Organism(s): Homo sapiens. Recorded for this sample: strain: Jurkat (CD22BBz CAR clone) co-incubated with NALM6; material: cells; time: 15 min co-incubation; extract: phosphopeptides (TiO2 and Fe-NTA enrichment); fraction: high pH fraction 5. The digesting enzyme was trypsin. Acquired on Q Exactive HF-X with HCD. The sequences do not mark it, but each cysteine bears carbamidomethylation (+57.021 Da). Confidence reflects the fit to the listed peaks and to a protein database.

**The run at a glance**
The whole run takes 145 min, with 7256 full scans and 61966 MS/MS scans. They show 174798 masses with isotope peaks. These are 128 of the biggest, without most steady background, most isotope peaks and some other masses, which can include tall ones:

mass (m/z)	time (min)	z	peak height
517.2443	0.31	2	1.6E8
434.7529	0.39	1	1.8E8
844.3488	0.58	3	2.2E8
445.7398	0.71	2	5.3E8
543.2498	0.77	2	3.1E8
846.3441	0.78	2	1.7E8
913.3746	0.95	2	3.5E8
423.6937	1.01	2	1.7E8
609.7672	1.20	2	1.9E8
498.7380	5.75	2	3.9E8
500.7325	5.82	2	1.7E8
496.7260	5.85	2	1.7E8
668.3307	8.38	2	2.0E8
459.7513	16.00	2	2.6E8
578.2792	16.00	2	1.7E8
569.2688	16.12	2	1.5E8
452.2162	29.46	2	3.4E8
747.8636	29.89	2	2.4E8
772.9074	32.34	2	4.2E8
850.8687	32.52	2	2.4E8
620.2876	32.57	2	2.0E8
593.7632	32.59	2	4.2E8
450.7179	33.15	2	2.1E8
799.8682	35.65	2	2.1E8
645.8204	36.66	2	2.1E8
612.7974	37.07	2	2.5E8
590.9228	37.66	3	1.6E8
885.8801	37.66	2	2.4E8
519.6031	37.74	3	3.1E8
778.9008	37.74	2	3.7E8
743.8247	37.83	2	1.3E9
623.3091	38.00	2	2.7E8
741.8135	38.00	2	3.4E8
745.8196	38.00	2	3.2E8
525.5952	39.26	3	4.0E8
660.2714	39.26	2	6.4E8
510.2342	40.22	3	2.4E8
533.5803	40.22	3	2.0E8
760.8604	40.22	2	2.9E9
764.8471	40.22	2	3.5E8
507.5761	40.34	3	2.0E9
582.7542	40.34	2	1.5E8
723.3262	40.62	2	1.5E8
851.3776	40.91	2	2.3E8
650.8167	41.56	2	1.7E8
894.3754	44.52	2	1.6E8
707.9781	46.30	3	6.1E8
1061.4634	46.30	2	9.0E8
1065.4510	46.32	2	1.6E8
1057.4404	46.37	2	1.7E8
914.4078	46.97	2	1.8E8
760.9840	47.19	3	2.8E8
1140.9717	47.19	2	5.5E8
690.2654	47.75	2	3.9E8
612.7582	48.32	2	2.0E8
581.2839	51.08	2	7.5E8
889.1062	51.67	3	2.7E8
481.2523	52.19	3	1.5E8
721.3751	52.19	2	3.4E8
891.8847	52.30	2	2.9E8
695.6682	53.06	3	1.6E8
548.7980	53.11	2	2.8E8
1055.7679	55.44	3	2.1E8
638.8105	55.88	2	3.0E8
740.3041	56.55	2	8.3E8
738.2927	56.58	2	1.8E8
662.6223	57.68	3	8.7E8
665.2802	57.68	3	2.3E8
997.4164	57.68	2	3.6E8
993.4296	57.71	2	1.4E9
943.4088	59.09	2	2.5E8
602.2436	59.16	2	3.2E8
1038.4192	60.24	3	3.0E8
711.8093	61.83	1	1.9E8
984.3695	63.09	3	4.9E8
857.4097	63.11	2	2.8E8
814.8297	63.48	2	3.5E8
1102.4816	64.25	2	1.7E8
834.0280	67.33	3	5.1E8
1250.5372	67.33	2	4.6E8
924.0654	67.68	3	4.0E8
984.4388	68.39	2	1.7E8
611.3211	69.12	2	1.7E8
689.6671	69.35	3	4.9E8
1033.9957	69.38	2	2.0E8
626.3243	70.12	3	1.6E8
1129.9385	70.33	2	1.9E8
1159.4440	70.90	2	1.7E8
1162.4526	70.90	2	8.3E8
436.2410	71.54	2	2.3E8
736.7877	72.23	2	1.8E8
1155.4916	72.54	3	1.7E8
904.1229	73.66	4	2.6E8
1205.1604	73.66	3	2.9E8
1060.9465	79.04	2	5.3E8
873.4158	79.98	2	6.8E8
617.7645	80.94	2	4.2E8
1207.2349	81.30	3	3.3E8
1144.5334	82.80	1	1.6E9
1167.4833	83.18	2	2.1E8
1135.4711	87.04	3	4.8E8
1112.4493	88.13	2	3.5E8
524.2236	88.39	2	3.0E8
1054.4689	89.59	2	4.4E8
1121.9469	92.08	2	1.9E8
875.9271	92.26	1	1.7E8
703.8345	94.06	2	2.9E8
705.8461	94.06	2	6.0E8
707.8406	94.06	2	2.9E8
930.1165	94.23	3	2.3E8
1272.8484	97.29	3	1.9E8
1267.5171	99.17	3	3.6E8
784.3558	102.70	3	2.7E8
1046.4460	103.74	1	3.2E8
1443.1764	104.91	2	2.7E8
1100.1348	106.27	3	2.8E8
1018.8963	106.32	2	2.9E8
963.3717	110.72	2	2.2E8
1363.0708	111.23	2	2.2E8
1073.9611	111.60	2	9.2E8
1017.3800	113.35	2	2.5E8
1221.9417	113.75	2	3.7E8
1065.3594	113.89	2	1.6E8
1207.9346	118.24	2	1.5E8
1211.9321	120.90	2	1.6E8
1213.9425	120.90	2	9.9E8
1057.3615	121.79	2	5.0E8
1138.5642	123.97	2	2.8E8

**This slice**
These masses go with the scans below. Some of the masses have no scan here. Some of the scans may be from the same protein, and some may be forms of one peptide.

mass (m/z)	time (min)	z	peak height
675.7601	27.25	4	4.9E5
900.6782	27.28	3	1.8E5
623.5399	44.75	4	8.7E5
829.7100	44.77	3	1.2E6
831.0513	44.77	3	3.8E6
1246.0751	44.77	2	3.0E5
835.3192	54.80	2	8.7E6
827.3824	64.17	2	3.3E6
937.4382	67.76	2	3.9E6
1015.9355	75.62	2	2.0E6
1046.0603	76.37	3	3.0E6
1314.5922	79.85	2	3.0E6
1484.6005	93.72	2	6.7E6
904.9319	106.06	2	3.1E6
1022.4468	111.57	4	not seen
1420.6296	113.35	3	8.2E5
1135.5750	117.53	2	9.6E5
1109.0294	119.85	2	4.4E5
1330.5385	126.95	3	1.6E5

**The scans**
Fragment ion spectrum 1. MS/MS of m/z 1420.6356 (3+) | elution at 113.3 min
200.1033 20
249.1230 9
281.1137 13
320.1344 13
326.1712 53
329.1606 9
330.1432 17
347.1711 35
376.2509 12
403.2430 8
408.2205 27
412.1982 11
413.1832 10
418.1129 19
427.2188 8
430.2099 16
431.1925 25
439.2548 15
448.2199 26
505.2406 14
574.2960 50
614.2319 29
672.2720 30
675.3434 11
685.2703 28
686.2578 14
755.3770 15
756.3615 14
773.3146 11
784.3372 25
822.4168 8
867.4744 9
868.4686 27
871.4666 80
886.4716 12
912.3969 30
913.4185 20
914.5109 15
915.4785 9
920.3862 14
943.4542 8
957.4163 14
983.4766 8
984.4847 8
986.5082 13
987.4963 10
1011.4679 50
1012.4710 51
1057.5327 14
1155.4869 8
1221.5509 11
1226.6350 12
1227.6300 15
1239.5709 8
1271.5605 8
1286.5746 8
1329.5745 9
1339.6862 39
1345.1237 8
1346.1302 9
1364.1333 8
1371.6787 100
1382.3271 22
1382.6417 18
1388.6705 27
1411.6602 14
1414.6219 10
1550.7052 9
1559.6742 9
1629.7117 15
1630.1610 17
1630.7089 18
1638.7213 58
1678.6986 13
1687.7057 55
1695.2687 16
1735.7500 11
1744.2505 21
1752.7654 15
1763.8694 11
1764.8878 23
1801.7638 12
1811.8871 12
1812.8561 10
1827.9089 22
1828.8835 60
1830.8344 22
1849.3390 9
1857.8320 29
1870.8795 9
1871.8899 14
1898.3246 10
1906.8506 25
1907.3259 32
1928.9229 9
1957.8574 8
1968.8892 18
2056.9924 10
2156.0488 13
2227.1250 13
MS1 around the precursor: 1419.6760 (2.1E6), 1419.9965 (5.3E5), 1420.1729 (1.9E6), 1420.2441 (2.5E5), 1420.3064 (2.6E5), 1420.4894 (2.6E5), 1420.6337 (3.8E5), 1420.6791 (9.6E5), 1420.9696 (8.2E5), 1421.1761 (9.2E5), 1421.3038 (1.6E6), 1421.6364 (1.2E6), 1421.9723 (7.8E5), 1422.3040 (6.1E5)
Assignments:
408.2205,y3 +PCK[+4.0251]
672.2720,y5 +PS[+79.9663]
773.3146,y6 +T
920.3862,y7 +F
1221.5509,y10 +TSI
1550.7052,y13 +SLE
1329.5745,y23^2
1687.7057,y30^2
1744.2505,y31^2 +L
1801.7638,y32^2 +D
1906.8506,y34^2 +PI
200.1033,b2 +QA
347.1711,b3 +F
448.2199,b4 +T
886.4716,b8
1857.8320,b18
574.2960,y5-H3PO4
675.3434,y6-H3PO4
822.4168,y7-H3PO4
1345.1237,y24-H3PO4^2
1630.1610,y29-H2O^2
1638.7213,y30-H3PO4^2
1678.6986,y30-H2O^2
1695.2687,y31-H3PO4^2
1752.7654,y32-H3PO4^2
1849.3390,y33-H2O^2
1898.3246,y34-NH3^2
329.1606,b3-H2O
330.1432,b3-NH3
430.2099,b4-H2O
431.1925,b4-NH3
755.3770,b7-H2O
756.3615,b7-NH3
868.4686,b8-H2O
1735.7500,b32-NH3^2
1414.6219,precursor-H2O^3
326.1712,PID internal
427.2188,TPID internal
439.2548,PIDL internal
Proposed sequence: QAFTPIDLPCGSADESPAGDR[+6.0201]ECQTSLETSIFTPS[+79.9663]PCK[+4.0251] - probable, 90%
Protein: Hamartin (TSC1, Q92574)

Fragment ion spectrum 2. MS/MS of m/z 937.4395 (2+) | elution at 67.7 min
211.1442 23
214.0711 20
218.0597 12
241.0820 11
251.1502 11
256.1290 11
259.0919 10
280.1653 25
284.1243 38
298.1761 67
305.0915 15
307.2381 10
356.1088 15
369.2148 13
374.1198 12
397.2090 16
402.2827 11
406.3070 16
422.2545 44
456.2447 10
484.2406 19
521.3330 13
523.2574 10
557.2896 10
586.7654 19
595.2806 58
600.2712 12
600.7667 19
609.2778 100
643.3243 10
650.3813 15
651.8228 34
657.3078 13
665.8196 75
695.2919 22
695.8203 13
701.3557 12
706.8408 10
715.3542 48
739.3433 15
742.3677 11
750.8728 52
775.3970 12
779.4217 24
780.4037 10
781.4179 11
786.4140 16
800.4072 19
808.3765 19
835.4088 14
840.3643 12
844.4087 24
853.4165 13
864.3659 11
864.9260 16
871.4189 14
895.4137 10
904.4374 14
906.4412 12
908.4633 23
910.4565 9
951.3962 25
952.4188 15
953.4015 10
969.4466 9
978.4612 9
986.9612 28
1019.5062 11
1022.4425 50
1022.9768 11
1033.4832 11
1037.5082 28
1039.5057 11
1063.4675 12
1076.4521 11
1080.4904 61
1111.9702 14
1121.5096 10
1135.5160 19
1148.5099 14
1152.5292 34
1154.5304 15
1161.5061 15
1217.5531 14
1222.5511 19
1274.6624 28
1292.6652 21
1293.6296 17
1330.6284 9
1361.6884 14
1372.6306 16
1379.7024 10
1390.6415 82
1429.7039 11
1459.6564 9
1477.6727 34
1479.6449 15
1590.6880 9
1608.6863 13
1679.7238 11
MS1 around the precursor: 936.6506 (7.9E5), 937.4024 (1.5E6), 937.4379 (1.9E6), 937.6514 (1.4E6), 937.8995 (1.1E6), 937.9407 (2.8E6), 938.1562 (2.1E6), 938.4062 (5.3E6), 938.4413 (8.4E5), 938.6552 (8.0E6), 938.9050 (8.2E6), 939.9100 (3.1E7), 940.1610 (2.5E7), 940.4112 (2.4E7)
Assignments:
422.2545,y4
864.3659,y8
951.3962,y9 +S
1022.4425,y10 +A
1135.5160,y11 +I
1222.5511,y12 +S
1390.6415,y14 +PA
695.8203,y14^2
1477.6727,y15 +S
739.3433,y15^2
844.4087,y17^2 +PI
284.1243,b3 +DAP
397.2090,b4 +I
484.2406,b5 +S
853.4165,y9-H3PO4
1292.6652,y14-H3PO4
1372.6306,y14-H2O
1379.7024,y15-H3PO4
1459.6564,y15-H2O
835.4088,y17-H2O^2
871.4189,y18-NH3^2
256.1290,a3
369.2148,a4
456.2447,a5
280.1653,PIS-H2O internal
298.1761,PIS internal
Proposed sequence: DAPISPASIASSSST[+79.9663]PSSK[+4.0251] - possible, 50%; or DAPISPASIASSSS[+79.9663]TPSSK[+4.0251] - unlikely, 25%; or DAPISPASIASSS[+79.9663]STPSSK[+4.0251] - unlikely, 15%; or DAPISPASIASS[+79.9663]SSTPSSK[+4.0251] - unlikely, 10%
The doubt is over which residue is modified.
Protein: Transducin-like enhancer protein 4 (TLE4, Q04727)

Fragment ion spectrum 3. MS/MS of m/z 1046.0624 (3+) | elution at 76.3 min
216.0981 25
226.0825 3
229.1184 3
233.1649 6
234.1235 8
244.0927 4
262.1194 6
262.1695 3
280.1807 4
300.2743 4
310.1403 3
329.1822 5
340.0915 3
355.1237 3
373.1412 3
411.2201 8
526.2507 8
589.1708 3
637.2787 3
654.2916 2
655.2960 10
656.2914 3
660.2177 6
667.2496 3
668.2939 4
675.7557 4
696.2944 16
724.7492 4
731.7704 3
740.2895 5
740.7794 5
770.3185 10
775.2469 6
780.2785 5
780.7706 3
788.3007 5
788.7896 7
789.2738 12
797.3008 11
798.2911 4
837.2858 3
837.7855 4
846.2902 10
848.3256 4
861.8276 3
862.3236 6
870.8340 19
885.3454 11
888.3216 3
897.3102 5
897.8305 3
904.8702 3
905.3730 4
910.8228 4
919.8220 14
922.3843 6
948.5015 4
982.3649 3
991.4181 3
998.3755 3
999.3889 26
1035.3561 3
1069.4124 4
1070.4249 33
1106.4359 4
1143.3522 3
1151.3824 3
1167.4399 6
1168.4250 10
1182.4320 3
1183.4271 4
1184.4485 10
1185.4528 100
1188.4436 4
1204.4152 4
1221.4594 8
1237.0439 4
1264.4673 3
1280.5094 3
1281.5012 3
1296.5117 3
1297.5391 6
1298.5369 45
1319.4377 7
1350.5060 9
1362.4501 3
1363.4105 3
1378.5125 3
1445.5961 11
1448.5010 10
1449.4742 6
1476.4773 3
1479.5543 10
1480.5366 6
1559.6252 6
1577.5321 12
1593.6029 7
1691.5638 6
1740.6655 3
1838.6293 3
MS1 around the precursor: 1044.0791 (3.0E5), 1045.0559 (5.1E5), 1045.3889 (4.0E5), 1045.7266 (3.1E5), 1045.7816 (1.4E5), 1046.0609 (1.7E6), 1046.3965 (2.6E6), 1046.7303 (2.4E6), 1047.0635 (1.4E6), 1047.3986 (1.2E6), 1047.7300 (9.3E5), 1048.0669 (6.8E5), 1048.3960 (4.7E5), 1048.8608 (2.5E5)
Assignments:
280.1807,y2 +EK[+4.0251]
411.2201,y3 +M
526.2507,y4 +D
655.2960,y5 +E
770.3185,y6 +D
885.3454,y7 +D
999.3889,y8 +N
1070.4249,y9 +A
1185.4528,y10 +D
1298.5369,y11 +I
1445.5961,y12 +F
1559.6252,y13 +N
216.0981,b2 +SQ
329.1822,b3 +L
696.2944,b6 +DDH
922.3843,b8 +PE
1204.4152,b10 +S[+79.9663]D
1319.4377,b11 +D
660.2177,b11^2
1448.5010,b12 +E
724.7492,b12^2
1577.5321,b13 +E
789.2738,b13^2
1691.5638,b14 +N
846.2902,b14^2
1838.6293,b15 +F
919.8220,b15^2
1069.4124,b18^2 +IDA
262.1695,y2-H2O
637.2787,y5-H2O
982.3649,y8-NH3
1167.4399,y10-H2O
1168.4250,y10-NH3
1280.5094,y11-H2O
1281.5012,y11-NH3
905.3730,b8-NH3
991.4181,b9-H3PO4
1106.4359,b10-H3PO4
1221.4594,b11-H3PO4
1350.5060,b12-H3PO4
675.7557,b12-H3PO4^2
1479.5543,b13-H3PO4
740.2895,b13-H3PO4^2
1593.6029,b14-H3PO4
797.3008,b14-H3PO4^2
837.2858,b14-H2O^2
837.7855,b14-NH3^2
1740.6655,b15-H3PO4
870.8340,b15-H3PO4^2
910.8228,b15-H2O^2
226.0825,EN-H2O internal
229.1184,LD internal
234.1235,NF-CO internal
244.0927,EN internal
262.1194,NF internal
Proposed sequence: SQLDDHPES[+79.9663]DDEENFIDANDDEDMEK[+4.0251] - confident, 99%
Protein: CCAAT/enhancer-binding protein zeta (CEBPZ, Q03701)

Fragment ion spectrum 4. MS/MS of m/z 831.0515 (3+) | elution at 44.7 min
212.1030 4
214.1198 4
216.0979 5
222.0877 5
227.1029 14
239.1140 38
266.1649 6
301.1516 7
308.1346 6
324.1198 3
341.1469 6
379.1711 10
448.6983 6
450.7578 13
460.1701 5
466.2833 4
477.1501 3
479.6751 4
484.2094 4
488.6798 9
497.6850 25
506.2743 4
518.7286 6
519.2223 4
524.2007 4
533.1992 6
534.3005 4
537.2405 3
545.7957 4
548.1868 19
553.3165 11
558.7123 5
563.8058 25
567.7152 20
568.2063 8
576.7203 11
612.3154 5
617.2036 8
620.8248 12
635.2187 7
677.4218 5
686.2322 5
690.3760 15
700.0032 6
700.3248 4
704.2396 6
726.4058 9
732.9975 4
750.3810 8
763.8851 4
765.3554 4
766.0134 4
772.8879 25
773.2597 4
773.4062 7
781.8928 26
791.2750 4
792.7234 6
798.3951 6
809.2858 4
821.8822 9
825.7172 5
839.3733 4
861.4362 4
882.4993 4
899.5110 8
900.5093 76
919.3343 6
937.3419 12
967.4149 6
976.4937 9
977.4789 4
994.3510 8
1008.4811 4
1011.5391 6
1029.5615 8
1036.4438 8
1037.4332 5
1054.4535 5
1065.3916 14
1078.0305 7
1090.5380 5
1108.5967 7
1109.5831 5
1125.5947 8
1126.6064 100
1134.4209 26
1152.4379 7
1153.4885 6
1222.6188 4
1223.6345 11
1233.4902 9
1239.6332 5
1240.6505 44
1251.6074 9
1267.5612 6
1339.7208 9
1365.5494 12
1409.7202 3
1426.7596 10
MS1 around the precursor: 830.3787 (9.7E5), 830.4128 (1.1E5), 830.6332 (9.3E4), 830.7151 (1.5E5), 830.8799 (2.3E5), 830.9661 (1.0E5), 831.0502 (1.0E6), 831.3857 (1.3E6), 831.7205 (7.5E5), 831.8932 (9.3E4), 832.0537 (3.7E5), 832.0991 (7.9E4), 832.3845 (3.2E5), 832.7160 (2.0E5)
Assignments:
266.1649,y2 +DK[+4.0251]
466.2833,y4 +SL
553.3165,y5 +S
690.3760,y6 +H
900.5093,y8 +PL
450.7578,y8^2
1029.5615,y9 +E
1126.6064,y10 +P
563.8058,y10^2
1240.6505,y11 +N
620.8248,y11^2
1339.7208,y12 +V
1426.7596,y13 +S
239.1140,b2 +TH
477.1501,b4 +S[+79.9663]A
548.1868,b5 +A
635.2187,b6 +S
809.2858,b8 +SS
937.3419,b9 +Q
994.3510,b10 +G
497.6850,b10^2
1065.3916,b11 +A
533.1992,b11^2
1152.4379,b12 +S
576.7203,b12^2
1365.5494,b14 +VN
882.4993,y8-H2O
1011.5391,y9-H2O
506.2743,y9-H2O^2
1108.5967,y10-H2O
1109.5831,y10-NH3
1223.6345,y11-NH3
612.3154,y11-NH3^2
1409.7202,y13-NH3
1078.0305,y22-H3PO4^2
308.1346,b3-H3PO4
379.1711,b4-H3PO4
537.2405,b6-H3PO4
617.2036,b6-H2O
704.2396,b7-H2O
791.2750,b8-H2O
839.3733,b9-H3PO4
919.3343,b9-H2O
460.1701,b9-H2O^2
448.6983,b10-H3PO4^2
488.6798,b10-H2O^2
967.4149,b11-H3PO4
484.2094,b11-H3PO4^2
524.2007,b11-H2O^2
1054.4535,b12-H3PO4
1134.4209,b12-H2O
567.7152,b12-H2O^2
568.2063,b12-NH3^2
1233.4902,b13-H2O
1267.5612,b14-H3PO4
798.3951,precursor-H3PO4^3
212.1030,NP internal
214.1198,VN internal
216.0979,SQ internal
227.1029,PE internal
301.1516,SVN internal
341.1469,NPE internal
Proposed sequence: THS[+79.9663]AASSSQGASVNPEPLHSSLDK[+4.0251] - confident, 99%
Protein: Hamartin (TSC1, Q92574)

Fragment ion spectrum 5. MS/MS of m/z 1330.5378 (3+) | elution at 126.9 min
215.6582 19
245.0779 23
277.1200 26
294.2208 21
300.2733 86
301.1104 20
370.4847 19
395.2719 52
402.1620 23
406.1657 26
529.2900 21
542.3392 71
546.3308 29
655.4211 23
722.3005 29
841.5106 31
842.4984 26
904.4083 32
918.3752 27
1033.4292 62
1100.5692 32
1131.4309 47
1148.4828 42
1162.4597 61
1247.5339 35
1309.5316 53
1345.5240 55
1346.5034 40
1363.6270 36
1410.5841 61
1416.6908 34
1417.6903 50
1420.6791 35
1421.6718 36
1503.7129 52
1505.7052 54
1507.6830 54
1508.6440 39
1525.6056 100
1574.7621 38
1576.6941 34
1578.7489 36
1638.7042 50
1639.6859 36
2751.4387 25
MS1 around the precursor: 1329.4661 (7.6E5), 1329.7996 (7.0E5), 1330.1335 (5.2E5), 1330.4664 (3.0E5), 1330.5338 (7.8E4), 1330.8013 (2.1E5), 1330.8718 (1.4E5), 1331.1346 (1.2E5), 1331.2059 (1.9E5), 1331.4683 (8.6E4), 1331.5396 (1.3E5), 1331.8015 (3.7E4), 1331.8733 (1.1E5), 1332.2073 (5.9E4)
Assignments:
529.2900,y5
918.3752,y8 +DNC
1033.4292,y9 +D
1162.4597,y10 +E
1309.5316,y11 +F
1410.5841,y12 +T
1525.6056,y13 +D
1638.7042,y14 +I
722.3005,b6
1131.4309,b9 +S[+79.9663]IE
1345.5240,b11 +DV
904.4083,b8-H3PO4
1148.4828,b10-H3PO4
1247.5339,b11-H3PO4
Proposed sequence: R[+6.0201]DADEES[+79.9663]IEDVDDEEFEELIDTFEDDNCFSSGK[+4.0251] - probable, 90%
Protein: CCAAT/enhancer-binding protein zeta (CEBPZ, Q03701)

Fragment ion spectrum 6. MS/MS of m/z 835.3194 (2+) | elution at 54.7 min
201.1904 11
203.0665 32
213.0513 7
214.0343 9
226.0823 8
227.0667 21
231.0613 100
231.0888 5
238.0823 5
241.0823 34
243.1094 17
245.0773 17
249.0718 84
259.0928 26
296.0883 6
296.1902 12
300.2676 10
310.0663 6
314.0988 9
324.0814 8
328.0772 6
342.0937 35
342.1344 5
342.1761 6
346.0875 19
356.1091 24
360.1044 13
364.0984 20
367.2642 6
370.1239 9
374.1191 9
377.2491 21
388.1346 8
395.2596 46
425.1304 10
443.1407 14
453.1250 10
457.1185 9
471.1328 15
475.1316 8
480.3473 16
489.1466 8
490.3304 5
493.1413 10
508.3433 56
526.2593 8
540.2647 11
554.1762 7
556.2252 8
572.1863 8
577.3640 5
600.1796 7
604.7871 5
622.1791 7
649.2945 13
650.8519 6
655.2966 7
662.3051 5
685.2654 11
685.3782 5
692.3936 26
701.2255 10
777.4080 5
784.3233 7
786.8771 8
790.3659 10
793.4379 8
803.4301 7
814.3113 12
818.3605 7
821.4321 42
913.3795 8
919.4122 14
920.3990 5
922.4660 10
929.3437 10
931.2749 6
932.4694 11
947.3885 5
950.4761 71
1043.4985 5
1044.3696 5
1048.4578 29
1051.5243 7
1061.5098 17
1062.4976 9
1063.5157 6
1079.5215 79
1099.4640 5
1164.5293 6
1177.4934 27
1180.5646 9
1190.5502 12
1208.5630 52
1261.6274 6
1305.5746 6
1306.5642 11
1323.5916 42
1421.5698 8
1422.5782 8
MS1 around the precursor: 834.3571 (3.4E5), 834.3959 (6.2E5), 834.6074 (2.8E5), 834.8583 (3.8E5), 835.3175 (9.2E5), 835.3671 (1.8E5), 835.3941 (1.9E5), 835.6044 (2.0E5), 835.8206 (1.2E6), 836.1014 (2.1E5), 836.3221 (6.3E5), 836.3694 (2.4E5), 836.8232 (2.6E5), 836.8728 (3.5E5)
Assignments:
249.0718,y2 +DD
364.0984,y3 +D
493.1413,y4 +E
622.1791,y5 +E
296.1902,b2 +K[+4.0251]Y
395.2596,b3 +V
508.3433,b4 +I
790.3659,b6 +S[+79.9663]D
919.4122,b7 +E
1048.4578,b8 +E
1177.4934,b9 +E
1421.5698,b11 +ED
231.0613,y2-H2O
346.0875,y3-H2O
475.1316,y4-H2O
377.2491,b3-H2O
490.3304,b4-H2O
577.3640,b5-H3PO4
692.3936,b6-H3PO4
821.4321,b7-H3PO4
950.4761,b8-H3PO4
1079.5215,b9-H3PO4
540.2647,b9-H3PO4^2
1208.5630,b10-H3PO4
604.7871,b10-H3PO4^2
1323.5916,b11-H3PO4
662.3051,b11-H3PO4^2
367.2642,a3
480.3473,a4
227.0667,DE-H2O internal
241.0823,EE-H2O internal
245.0773,DE internal
259.0928,EE internal
342.0937,EDD-H2O internal
356.1091,DEE-H2O internal
360.1044,EDD internal
370.1239,EEE-H2O internal
374.1191,DEE internal
388.1346,EEE internal
489.1466,EEDD internal
1422.5782,b11 13C
Proposed sequence: K[+4.0251]YVIS[+79.9663]DEEEEDDD - confident, 99%
Protein: RNA polymerase-associated protein LEO1 (LEO1, Q8WVC0)

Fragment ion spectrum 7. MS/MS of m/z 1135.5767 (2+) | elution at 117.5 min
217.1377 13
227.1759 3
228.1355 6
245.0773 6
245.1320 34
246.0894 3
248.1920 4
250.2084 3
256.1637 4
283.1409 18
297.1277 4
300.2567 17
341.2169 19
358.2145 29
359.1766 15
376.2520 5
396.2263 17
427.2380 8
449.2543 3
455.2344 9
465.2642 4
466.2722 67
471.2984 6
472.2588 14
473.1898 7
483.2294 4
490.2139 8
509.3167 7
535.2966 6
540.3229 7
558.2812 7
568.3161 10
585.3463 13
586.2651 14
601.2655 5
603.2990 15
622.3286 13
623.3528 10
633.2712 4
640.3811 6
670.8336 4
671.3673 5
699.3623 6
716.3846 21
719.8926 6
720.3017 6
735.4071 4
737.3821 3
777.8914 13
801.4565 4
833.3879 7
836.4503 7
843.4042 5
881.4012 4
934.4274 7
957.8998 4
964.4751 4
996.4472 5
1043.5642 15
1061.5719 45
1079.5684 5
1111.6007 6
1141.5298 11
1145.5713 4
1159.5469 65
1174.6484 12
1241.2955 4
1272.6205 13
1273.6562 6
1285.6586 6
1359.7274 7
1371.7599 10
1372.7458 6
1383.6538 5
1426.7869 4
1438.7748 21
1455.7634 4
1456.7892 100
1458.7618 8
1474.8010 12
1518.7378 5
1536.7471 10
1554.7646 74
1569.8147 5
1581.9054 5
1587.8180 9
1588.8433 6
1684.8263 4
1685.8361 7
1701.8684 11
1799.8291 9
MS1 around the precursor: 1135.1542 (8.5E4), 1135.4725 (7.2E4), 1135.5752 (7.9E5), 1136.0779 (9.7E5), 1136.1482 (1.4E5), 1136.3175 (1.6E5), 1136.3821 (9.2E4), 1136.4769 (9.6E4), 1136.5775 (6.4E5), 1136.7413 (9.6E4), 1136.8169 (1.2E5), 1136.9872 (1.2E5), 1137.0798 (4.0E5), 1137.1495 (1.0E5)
Assignments:
466.2722,y4
633.2712,y5 +S[+79.9663]
720.3017,y6 +S
833.3879,y7 +L
934.4274,y8 +T
1159.5469,y10 +PQ
1272.6205,y11 +L
1554.7646,y14 +PGQ
777.8914,y14^2
843.4042,y15^2 +M
1799.8291,y16 +N
245.1320,b2 +LM
358.2145,b3 +L
471.2984,b4 +L
585.3463,b5 +N
716.3846,b6 +M
1111.6007,b10
535.2966,y5-H3PO4
622.3286,y6-H3PO4
735.4071,y7-H3PO4
836.4503,y8-H3PO4
1061.5719,y10-H3PO4
1141.5298,y10-H2O
1174.6484,y11-H3PO4
1383.6538,y12-NH3
1359.7274,y13-H3PO4
1456.7892,y14-H3PO4
1536.7471,y14-H2O
1587.8180,y15-H3PO4
1701.8684,y16-H3PO4
568.3161,b5-NH3
699.3623,b6-NH3
217.1377,a2
227.1759,LL internal
228.1355,LN internal
246.0894,NM internal
283.1409,PGQ internal
341.2169,LLN internal
359.1766,LNM internal
396.2263,PGQL internal
472.2588,MLLN internal
Proposed sequence: LMLLNMPGQLPQTLSS[+79.9663]PSTR[+6.0201] - confident, 99%
Protein: Hamartin (TSC1, Q92574)

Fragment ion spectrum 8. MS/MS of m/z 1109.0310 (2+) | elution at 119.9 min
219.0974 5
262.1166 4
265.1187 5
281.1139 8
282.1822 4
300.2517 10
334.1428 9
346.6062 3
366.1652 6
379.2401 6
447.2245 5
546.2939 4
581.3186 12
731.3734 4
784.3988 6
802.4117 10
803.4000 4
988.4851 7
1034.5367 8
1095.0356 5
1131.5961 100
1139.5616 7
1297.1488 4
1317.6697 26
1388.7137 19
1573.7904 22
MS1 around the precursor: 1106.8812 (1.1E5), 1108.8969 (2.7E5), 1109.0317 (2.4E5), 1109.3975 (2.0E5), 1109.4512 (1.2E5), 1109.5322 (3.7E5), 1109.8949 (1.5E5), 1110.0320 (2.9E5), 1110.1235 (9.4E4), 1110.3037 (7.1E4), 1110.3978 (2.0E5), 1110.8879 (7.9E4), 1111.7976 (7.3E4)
Assignments:
379.2401,y3 +PTR[+6.0201]
581.3186,y5 +MA
1034.5367,y10
1131.5961,y11 +P
1317.6697,y12 +W
1388.7137,y13 +A
1573.7904,y15 +GQ
265.1187,b2 +TY
334.1428,b3-H3PO4
447.2245,b4-H3PO4
546.2939,b5-H3PO4
731.3734,b7-H3PO4
802.4117,b8-H3PO4
988.4851,b9-H3PO4
282.1822,PLA internal
Proposed sequence: TYS[+79.9663]LVGQAWPGPLADMAPTR[+6.0201] - probable, 90%; or T[+79.9663]YSLVGQAWPGPLADMAPTR[+6.0201] - unlikely, 5%
The doubt is over which residue is modified.
Protein: Linker for activation of T-cells family member 2 (LAT2, Q9GZY6)

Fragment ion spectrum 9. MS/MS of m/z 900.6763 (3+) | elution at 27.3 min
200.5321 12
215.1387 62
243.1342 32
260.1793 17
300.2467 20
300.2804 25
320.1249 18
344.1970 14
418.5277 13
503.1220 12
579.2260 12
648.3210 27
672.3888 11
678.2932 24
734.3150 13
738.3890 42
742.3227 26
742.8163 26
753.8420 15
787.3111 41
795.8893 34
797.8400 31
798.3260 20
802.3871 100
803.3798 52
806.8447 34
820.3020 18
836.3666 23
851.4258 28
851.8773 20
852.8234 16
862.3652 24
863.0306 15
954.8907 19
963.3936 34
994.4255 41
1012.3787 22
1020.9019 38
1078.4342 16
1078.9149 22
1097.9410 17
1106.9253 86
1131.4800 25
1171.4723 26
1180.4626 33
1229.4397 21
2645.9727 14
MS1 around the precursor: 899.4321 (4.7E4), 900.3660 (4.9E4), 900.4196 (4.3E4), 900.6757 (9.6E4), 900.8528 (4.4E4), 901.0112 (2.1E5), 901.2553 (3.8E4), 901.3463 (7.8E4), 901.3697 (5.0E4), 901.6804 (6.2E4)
Assignments:
648.3210,y5
994.4255,y9
1131.4800,y10 +H
678.2932,y12^2 +SH
742.3227,y14^2 +GA
806.8447,y15^2 +E
1012.3787,y18^2 +S[+79.9663]ED
1229.4397,y22^2
243.1342,b2 +EL
797.8400,y15-H2O^2
798.3260,y15-NH3^2
963.3936,y18-H3PO4^2
1020.9019,y19-H3PO4^2
1106.9253,y21-H3PO4^2
1180.4626,y22-H3PO4^2
215.1387,a2
320.1249,FGD internal
Proposed sequence: ELFGDDS[+79.9663]EDEGASHHSGSDNHSER[+6.0201] - probable, 90%
Protein: RNA polymerase-associated protein LEO1 (LEO1, Q8WVC0)

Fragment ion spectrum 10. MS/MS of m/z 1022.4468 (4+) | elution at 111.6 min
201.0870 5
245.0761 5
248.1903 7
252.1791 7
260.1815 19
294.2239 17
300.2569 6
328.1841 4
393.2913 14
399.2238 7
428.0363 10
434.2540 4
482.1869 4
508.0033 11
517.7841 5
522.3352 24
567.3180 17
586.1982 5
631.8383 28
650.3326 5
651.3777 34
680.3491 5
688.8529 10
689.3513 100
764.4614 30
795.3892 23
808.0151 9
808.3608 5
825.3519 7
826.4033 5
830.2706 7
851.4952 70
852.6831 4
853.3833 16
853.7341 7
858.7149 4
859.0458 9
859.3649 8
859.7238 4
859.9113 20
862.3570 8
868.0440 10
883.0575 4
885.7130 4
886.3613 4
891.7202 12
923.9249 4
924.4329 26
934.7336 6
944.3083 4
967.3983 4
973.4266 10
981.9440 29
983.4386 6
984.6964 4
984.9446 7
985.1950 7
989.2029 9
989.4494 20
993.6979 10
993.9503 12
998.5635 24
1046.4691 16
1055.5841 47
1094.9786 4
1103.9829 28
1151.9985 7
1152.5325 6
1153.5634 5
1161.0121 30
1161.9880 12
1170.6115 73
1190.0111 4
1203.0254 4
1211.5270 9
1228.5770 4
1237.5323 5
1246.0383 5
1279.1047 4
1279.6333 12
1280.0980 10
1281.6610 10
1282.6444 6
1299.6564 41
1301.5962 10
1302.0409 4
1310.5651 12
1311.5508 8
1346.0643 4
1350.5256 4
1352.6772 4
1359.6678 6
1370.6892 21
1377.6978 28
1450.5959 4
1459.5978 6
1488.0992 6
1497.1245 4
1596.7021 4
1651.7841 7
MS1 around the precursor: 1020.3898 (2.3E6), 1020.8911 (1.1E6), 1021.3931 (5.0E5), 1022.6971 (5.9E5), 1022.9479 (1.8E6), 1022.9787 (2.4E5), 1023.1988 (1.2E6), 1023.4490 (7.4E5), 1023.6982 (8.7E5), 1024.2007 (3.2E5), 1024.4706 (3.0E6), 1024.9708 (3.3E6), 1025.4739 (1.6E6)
Assignments:
294.2239,y2 +LR[+6.0201]
393.2913,y3 +V
522.3352,y4 +E
651.3777,y5 +E
764.4614,y6 +L
851.4952,y7 +S
998.5635,y8 +F
1055.5841,y9 +G
260.1815,b2 +R[+6.0201]P
517.7841,b8^2
567.3180,b9^2 +V
631.8383,b10^2 +E
1377.6978,b11 +D
689.3513,b11^2
795.3892,b13^2 +PD
859.9113,b14^2 +E
924.4329,b15^2 +E
981.9440,b16^2 +D
1046.4691,b17^2 +E
1103.9829,b18^2 +D
1161.0121,b19^2 +N
1211.5270,b20^2 +T
808.0151,b20^3
1459.5978,b24^2
1352.6772,y12-NH3
680.3491,b11-H2O^2
973.4266,b16-NH3^2
1094.9786,b18-H2O^2
1151.9985,b19-H2O^2
1203.0254,b20-NH3^2
1246.0383,b21-H3PO4^2
1310.5651,b22-H3PO4^2
1450.5959,b24-H2O^2
201.0870,EA internal
245.0761,ED internal
586.1982,PDEED internal
Proposed sequence: R[+6.0201]PWR[+6.0201]PEEAVEDPDEEDEDNTS[+79.9663]EAENGFSLEEVLR[+6.0201] - probable, 85%; or R[+6.0201]PWR[+6.0201]PEEAVEDPDEEDEDNT[+79.9663]SEAENGFSLEEVLR[+6.0201] - unlikely, 5%
The doubt is over which residue is modified.
Protein: CCAAT/enhancer-binding protein zeta (CEBPZ, Q03701)

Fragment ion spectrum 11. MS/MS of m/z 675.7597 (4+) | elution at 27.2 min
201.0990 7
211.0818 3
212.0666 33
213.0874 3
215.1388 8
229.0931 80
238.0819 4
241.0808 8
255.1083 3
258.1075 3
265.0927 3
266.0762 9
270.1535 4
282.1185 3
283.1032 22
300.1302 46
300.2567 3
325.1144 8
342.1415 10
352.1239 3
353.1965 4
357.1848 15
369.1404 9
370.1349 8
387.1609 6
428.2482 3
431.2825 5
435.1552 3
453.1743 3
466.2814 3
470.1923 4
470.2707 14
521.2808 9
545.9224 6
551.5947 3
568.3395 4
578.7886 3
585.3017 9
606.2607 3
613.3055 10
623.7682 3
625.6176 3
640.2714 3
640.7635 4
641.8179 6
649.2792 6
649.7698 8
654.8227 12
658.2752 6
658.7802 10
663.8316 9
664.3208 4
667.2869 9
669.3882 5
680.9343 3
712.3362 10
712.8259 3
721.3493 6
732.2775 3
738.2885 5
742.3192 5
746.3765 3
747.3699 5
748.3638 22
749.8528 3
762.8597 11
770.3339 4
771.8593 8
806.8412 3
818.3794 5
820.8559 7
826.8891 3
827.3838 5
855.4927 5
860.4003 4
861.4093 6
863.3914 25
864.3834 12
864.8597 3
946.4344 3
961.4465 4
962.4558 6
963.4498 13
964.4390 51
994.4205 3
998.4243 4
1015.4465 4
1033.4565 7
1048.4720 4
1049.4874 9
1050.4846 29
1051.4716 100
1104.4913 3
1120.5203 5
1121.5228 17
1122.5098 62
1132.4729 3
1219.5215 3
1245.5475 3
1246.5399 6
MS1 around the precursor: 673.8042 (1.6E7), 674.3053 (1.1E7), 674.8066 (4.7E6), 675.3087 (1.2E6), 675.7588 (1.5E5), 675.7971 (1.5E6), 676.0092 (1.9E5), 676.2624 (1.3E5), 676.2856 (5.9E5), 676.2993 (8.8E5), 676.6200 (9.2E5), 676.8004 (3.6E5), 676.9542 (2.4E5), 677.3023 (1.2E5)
Assignments:
994.4205,y9
742.3192,y14^2
806.8412,y15^2 +E
215.1388,a2
Proposed sequence: ELFGDDS[+79.9663]EDEGASHHSGSDNHSER[+6.0201] - unlikely, 25%; or another sequence or form - likely, 75%
Protein: RNA polymerase-associated protein LEO1 (LEO1, Q8WVC0), if the peptide is right

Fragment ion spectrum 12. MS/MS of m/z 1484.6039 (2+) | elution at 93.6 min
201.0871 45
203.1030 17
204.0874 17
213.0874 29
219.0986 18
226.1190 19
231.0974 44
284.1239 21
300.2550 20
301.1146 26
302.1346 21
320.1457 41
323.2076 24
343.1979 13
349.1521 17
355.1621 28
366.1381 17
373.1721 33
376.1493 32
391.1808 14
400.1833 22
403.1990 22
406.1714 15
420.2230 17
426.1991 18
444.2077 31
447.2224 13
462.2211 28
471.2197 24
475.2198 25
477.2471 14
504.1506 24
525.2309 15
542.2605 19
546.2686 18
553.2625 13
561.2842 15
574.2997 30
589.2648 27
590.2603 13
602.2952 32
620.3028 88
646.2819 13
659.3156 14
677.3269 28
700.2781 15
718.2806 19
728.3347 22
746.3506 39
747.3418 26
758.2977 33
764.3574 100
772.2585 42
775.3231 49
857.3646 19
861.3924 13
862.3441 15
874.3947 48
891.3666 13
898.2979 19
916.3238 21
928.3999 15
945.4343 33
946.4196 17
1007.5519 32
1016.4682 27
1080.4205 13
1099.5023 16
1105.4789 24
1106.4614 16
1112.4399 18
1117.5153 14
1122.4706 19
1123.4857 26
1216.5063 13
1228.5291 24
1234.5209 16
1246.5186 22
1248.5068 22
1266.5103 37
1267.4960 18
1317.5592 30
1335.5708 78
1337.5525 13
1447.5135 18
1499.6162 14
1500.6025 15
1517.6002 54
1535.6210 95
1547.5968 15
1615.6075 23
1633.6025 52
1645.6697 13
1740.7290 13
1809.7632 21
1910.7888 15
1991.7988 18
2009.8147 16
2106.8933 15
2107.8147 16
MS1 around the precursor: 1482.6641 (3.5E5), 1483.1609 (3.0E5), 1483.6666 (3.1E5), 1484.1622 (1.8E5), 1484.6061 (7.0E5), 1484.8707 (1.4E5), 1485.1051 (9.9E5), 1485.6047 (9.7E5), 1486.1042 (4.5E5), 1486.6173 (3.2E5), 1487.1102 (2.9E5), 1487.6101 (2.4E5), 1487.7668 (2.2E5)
Assignments:
219.0986,y2 +EA
320.1457,y3 +T
391.1808,y4 +A
462.2211,y5 +A
561.2842,y6 +V
747.3418,y8 +GE
861.3924,y9 +N
2009.8147,y19
2106.8933,y20 +P
201.0871,b2 +EA
718.2806,b7
862.3441,b9 +GS
1447.5135,b14
1633.6025,b16 +GE
2107.8147,b20
302.1346,y3-H2O
373.1721,y4-H2O
444.2077,y5-H2O
1991.7988,y19-H2O
504.1506,b5-H2O
620.3028,b7-H3PO4
700.2781,b7-H2O
677.3269,b8-H3PO4
764.3574,b9-H3PO4
1105.4789,b12-H3PO4
1234.5209,b13-H3PO4
1535.6210,b16-H3PO4
1615.6075,b16-H2O
1910.7888,b19-H3PO4
284.1239,GEP internal
301.1146,NGE internal
343.1979,VAAT internal
376.1493,PDY internal
400.1833,VNGE internal
475.2198,PDYV internal
553.2625,PVGSPD internal
589.2648,PDYVN internal
646.2819,PDYVNG internal
Proposed sequence: EAS[+79.9663]PGPVGSPDEEDGEPDYVNGEVAATEA - confident, 98%
Protein: Linker for activation of T-cells family member 2 (LAT2, Q9GZY6)

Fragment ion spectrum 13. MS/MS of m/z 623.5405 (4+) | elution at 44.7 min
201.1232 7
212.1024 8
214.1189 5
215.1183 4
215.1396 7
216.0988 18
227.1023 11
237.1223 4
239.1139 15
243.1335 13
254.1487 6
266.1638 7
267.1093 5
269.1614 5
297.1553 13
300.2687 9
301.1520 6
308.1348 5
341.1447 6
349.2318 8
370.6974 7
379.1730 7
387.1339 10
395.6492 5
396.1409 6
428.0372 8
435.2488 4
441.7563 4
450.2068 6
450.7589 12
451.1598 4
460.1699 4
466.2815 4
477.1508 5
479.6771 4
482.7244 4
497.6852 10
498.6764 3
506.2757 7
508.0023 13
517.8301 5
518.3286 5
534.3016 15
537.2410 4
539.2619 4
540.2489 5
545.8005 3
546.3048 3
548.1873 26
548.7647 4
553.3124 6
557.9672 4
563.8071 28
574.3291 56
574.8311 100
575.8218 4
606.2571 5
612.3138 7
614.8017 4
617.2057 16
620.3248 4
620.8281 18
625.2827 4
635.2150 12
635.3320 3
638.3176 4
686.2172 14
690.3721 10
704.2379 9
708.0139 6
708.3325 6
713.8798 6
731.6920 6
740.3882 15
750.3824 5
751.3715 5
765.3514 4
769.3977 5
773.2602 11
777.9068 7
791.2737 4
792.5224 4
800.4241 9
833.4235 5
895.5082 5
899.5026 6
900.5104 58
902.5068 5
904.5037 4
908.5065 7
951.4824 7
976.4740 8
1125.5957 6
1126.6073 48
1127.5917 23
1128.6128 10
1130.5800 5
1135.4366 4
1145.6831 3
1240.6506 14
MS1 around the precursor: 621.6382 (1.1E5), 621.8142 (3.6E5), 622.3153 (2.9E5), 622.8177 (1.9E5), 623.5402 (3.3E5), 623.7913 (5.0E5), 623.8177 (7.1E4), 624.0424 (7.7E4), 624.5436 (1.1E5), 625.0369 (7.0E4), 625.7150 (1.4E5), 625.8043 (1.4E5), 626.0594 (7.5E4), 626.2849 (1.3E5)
Same neutral mass as scan 4, in a different charge state and at about the same time. Shared peaks include that scan's y5, y6, y8, y8^2, y10, y10^2, y11 and y11^2.
Assignments:
266.1638,y2 +DK[+4.0251]
466.2815,y4 +SL
553.3124,y5 +S
690.3721,y6 +H
900.5104,y8 +PL
450.7589,y8^2
1126.6073,y10 +PE
563.8071,y10^2
1240.6506,y11 +N
620.8281,y11^2
713.8798,y13^2 +SV
777.9068,y15^2 +GA
239.1139,b2 +TH
477.1508,b4 +S[+79.9663]A
548.1873,b5 +A
635.2150,b6 +S
497.6852,b10^2
441.7563,y8-H2O^2
506.2757,y9-H2O^2
612.3138,y11-NH3^2
740.3882,y14-H2O^2
769.3977,y15-NH3^2
833.4235,y16-NH3^2
308.1348,b3-H3PO4
379.1730,b4-H3PO4
450.2068,b5-H3PO4
537.2410,b6-H3PO4
617.2057,b6-H2O
704.2379,b7-H2O
791.2737,b8-H2O
396.1409,b8-H2O^2
460.1699,b9-H2O^2
216.0988,GAS internal
301.1520,SVN internal
341.1447,NPE internal
Proposed sequence: THS[+79.9663]AASSSQGASVNPEPLHSSLDK[+4.0251] - confident, 98%
Protein: Hamartin (TSC1, Q92574)

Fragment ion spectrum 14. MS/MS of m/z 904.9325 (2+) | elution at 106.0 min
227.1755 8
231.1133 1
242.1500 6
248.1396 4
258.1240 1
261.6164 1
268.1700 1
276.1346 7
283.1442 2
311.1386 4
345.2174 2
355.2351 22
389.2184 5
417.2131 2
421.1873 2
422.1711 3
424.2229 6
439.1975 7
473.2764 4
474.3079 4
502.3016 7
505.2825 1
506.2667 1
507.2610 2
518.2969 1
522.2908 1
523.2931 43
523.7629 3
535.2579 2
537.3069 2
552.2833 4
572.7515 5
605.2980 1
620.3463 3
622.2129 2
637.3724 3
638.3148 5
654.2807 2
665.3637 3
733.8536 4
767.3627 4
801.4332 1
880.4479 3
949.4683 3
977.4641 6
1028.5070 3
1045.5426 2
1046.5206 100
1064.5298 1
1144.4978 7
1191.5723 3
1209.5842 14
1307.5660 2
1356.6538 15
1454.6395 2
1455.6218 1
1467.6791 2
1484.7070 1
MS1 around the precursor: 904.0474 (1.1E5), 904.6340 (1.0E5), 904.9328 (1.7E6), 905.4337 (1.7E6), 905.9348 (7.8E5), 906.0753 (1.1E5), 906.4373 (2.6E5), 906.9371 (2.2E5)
Assignments:
268.1700,y2 +SR[+6.0201]
523.2931,y5 +PAS
638.3148,y6 +D
767.3627,y7 +E
880.4479,y8 +L
1144.4978,y10 +PS[+79.9663]
572.7515,y10^2
1307.5660,y11 +Y
654.2807,y11^2
227.1755,b2 +LL
355.2351,b3 +Q
502.3016,b4 +F
665.3637,b5 +Y
1454.6395,b12
505.2825,y5-H2O
506.2667,y5-NH3
949.4683,y9-H3PO4
1046.5206,y10-H3PO4
523.7629,y10-H3PO4^2
1209.5842,y11-H3PO4
605.2980,y11-H3PO4^2
1356.6538,y12-H3PO4
1484.7070,y13-H3PO4
474.3079,a4
637.3724,a5
242.1500,LQ internal
248.1396,QF-CO internal
276.1346,QF internal
283.1442,FY-CO internal
311.1386,FY internal
389.2184,LQF internal
439.1975,QFY internal
552.2833,LQFY internal
622.2129,PS[+79.9663]LED internal
Proposed sequence: LLQFYPS[+79.9663]LEDPASSR[+6.0201] - confident, 99%
Protein: Linker for activation of T-cells family member 2 (LAT2, Q9GZY6)

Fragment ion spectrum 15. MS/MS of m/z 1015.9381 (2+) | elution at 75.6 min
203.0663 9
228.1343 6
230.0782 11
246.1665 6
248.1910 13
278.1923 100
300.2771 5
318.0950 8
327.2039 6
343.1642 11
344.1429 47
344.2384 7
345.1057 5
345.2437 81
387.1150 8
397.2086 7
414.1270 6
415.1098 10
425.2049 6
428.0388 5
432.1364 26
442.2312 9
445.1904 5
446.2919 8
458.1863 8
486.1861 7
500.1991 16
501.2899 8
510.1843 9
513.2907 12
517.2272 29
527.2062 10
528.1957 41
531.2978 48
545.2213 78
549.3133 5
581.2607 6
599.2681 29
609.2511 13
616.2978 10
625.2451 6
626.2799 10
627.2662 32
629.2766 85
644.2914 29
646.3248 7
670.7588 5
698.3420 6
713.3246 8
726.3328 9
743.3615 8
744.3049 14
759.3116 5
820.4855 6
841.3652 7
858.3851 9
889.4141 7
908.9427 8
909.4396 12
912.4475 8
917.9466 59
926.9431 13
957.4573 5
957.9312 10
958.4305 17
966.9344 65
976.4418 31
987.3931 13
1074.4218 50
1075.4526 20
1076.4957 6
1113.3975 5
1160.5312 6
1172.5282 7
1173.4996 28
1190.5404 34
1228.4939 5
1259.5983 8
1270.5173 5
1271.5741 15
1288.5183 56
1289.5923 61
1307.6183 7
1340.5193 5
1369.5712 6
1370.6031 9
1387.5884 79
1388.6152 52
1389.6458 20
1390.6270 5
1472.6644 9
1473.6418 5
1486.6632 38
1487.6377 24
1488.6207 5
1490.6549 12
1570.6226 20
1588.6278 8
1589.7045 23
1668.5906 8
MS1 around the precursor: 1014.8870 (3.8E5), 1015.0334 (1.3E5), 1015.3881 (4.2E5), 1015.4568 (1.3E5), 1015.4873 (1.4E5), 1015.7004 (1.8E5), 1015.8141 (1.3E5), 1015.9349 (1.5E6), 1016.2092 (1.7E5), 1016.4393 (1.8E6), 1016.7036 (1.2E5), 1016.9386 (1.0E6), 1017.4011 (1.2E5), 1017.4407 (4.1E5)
Assignments:
278.1923,y2 +PR[+6.0201]
445.1904,y3 +S[+79.9663]
629.2766,y5 +PS
744.3049,y6 +D
987.3931,y8 +NE
1074.4218,y9 +S
1173.4996,y10 +V
1288.5183,y11 +D
1387.5884,y12 +V
1486.6632,y13 +V
203.0663,b2 +SD
318.0950,b3 +D
432.1364,b4 +N
545.2213,b5 +L
644.2914,b6 +V
743.3615,b7 +V
858.3851,b8 +D
957.4573,b9 +V
531.2978,y5-H3PO4
646.3248,y6-H3PO4
889.4141,y8-H3PO4
976.4418,y9-H3PO4
1190.5404,y11-H3PO4
1270.5173,y11-H2O
1369.5712,y12-H2O
414.1270,b4-H2O
415.1098,b4-NH3
527.2062,b5-H2O
528.1957,b5-NH3
626.2799,b6-H2O
627.2662,b6-NH3
726.3328,b7-NH3
841.3652,b8-NH3
517.2272,a5
616.2978,a6
228.1343,NL internal
230.0782,DN internal
327.2039,NLV internal
343.1642,DNL internal
345.1057,DDN internal
442.2312,DNLV internal
458.1863,DDNL internal
Proposed sequence: SDDNLVVDVSNEDPSS[+79.9663]PR[+6.0201] - confident, 98%
Protein: Transducin-like enhancer protein 4 (TLE4, Q04727) (or a close relative)

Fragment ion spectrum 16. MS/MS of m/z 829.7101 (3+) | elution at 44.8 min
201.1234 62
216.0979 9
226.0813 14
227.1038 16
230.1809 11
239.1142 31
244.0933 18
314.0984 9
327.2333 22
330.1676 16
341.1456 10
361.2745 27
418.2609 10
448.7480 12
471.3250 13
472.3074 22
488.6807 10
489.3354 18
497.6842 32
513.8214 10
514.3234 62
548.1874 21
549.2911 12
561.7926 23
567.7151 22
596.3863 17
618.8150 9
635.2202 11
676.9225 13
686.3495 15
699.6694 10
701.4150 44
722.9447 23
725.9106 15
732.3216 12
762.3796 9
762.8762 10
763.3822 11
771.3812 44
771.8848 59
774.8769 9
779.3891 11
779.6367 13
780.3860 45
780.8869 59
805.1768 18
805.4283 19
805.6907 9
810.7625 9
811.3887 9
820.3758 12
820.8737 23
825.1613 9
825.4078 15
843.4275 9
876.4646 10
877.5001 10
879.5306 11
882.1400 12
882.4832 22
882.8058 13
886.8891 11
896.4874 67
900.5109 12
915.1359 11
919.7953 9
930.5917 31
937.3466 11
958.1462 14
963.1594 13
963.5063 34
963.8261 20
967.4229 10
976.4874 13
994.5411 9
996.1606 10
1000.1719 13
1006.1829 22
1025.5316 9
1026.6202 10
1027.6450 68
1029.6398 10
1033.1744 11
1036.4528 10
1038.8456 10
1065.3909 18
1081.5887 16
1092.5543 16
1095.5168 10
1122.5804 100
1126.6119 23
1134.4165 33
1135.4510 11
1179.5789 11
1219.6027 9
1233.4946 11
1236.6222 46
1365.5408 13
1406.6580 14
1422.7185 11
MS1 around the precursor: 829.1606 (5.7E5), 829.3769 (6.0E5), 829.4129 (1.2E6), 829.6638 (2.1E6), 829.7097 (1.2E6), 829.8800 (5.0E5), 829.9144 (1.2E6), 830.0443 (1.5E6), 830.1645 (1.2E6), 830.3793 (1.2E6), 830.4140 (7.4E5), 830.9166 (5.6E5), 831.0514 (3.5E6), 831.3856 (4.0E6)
Compared with scan 4, the neutral mass is about 4.02 Da lighter. Recurring here: scan 4's b2, b5, b6, b9, b10^2, b11 and b14. Moved by the same mass, divided by the ion's charge: scan 4's y5 to 549.2911, y6 to 686.3495, y8 to 896.4874, y8^2 to 448.7480, y9 to 1025.5316.
Assignments:
549.2911,y5
686.3495,y6 +H
896.4874,y8 +PL
448.7480,y8^2
1025.5316,y9 +E
1122.5804,y10 +P
561.7926,y10^2
1236.6222,y11 +N
618.8150,y11^2
1422.7185,y13 +SV
239.1142,b2 +TH
548.1874,b5 +S[+79.9663]AA
635.2202,b6 +S
937.3466,b9 +SSQ
497.6842,b10^2 +G
1065.3909,b11 +A
1365.5408,b14 +SVN
1219.6027,y11-NH3
488.6807,b10-H2O^2
967.4229,b11-H3PO4
1134.4165,b12-H2O
567.7151,b12-H2O^2
1233.4946,b13-H2O
216.0979,GAS internal
341.1456,NPE internal
Proposed sequence: THS[+79.9663]AASSSQGASVNPEPLHSSLDK - probable, 90%; or T[+79.9663]HSAASSSQGASVNPEPLHSSLDK - unlikely, 5%
The doubt is over which residue is modified.
Protein: Hamartin (TSC1, Q92574)

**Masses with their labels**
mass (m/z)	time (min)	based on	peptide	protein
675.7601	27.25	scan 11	ELFGDDS[+79.9663]EDEGASHHSGSDNHSER[+6.0201] (only a guess)	LEO1, if the peptide is right
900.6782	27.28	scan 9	ELFGDDS[+79.9663]EDEGASHHSGSDNHSER[+6.0201]	LEO1
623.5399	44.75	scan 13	THS[+79.9663]AASSSQGASVNPEPLHSSLDK[+4.0251]	TSC1
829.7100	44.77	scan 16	THS[+79.9663]AASSSQGASVNPEPLHSSLDK (site uncertain)	TSC1
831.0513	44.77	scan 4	THS[+79.9663]AASSSQGASVNPEPLHSSLDK[+4.0251]	TSC1
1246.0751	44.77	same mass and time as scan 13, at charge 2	THS[+79.9663]AASSSQGASVNPEPLHSSLDK[+4.0251]	TSC1
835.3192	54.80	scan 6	K[+4.0251]YVIS[+79.9663]DEEEEDDD	LEO1
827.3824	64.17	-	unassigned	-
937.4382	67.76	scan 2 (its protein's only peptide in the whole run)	DAPISPASIASSSST[+79.9663]PSSK[+4.0251] (site uncertain)	TLE4 (rests on one peptide)
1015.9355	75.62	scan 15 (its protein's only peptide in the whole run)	SDDNLVVDVSNEDPSS[+79.9663]PR[+6.0201]	TLE4 (or a close relative) (rests on one peptide)
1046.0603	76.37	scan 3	SQLDDHPES[+79.9663]DDEENFIDANDDEDMEK[+4.0251]	CEBPZ
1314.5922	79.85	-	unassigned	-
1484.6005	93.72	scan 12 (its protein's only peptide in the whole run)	EAS[+79.9663]PGPVGSPDEEDGEPDYVNGEVAATEA	LAT2 (rests on one peptide)
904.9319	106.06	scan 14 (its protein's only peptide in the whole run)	LLQFYPS[+79.9663]LEDPASSR[+6.0201]	LAT2 (rests on one peptide)
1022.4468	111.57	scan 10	R[+6.0201]PWR[+6.0201]PEEAVEDPDEEDEDNTS[+79.9663]EAENGFSLEEVLR[+6.0201] (site uncertain)	CEBPZ
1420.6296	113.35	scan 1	QAFTPIDLPCGSADESPAGDR[+6.0201]ECQTSLETSIFTPS[+79.9663]PCK[+4.0251]	TSC1
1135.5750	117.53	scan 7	LMLLNMPGQLPQTLSS[+79.9663]PSTR[+6.0201]	TSC1
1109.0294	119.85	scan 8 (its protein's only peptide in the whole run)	TYS[+79.9663]LVGQAWPGPLADMAPTR[+6.0201] (site uncertain)	LAT2 (rests on one peptide)
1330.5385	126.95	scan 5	R[+6.0201]DADEES[+79.9663]IEDVDDEEFEELIDTFEDDNCFSSGK[+4.0251]	CEBPZ

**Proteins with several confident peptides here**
- Scans 1, 4, 7, 13 and 16: 3 peptides of Hamartin (TSC1, Q92574). These scans cover residues 317-336, 519-542 and 550-587 of its 1164 residues.
- Scans 2 and 15: 2 peptides of Transducin-like enhancer protein 4 (TLE4, Q04727). These scans cover residues 250-267 and 288-306 of its 773 residues. 1 of the peptides could also come from a close relative.
- Scans 3, 5 and 10: 3 peptides of CCAAT/enhancer-binding protein zeta (CEBPZ, Q03701). These scans cover residues 14-47, 621-646 and 829-861 of its 1054 residues.
- Scans 6 and 9: 2 peptides of RNA polymerase-associated protein LEO1 (LEO1, Q8WVC0). These scans cover residues 60-83 and 654-666 of its 666 residues. Scan 11 may belong here too.
- Scans 8, 12 and 14: 3 peptides of Linker for activation of T-cells family member 2 (LAT2, Q9GZY6). These scans cover residues 57-76, 80-94 and 215-243 of its 243 residues.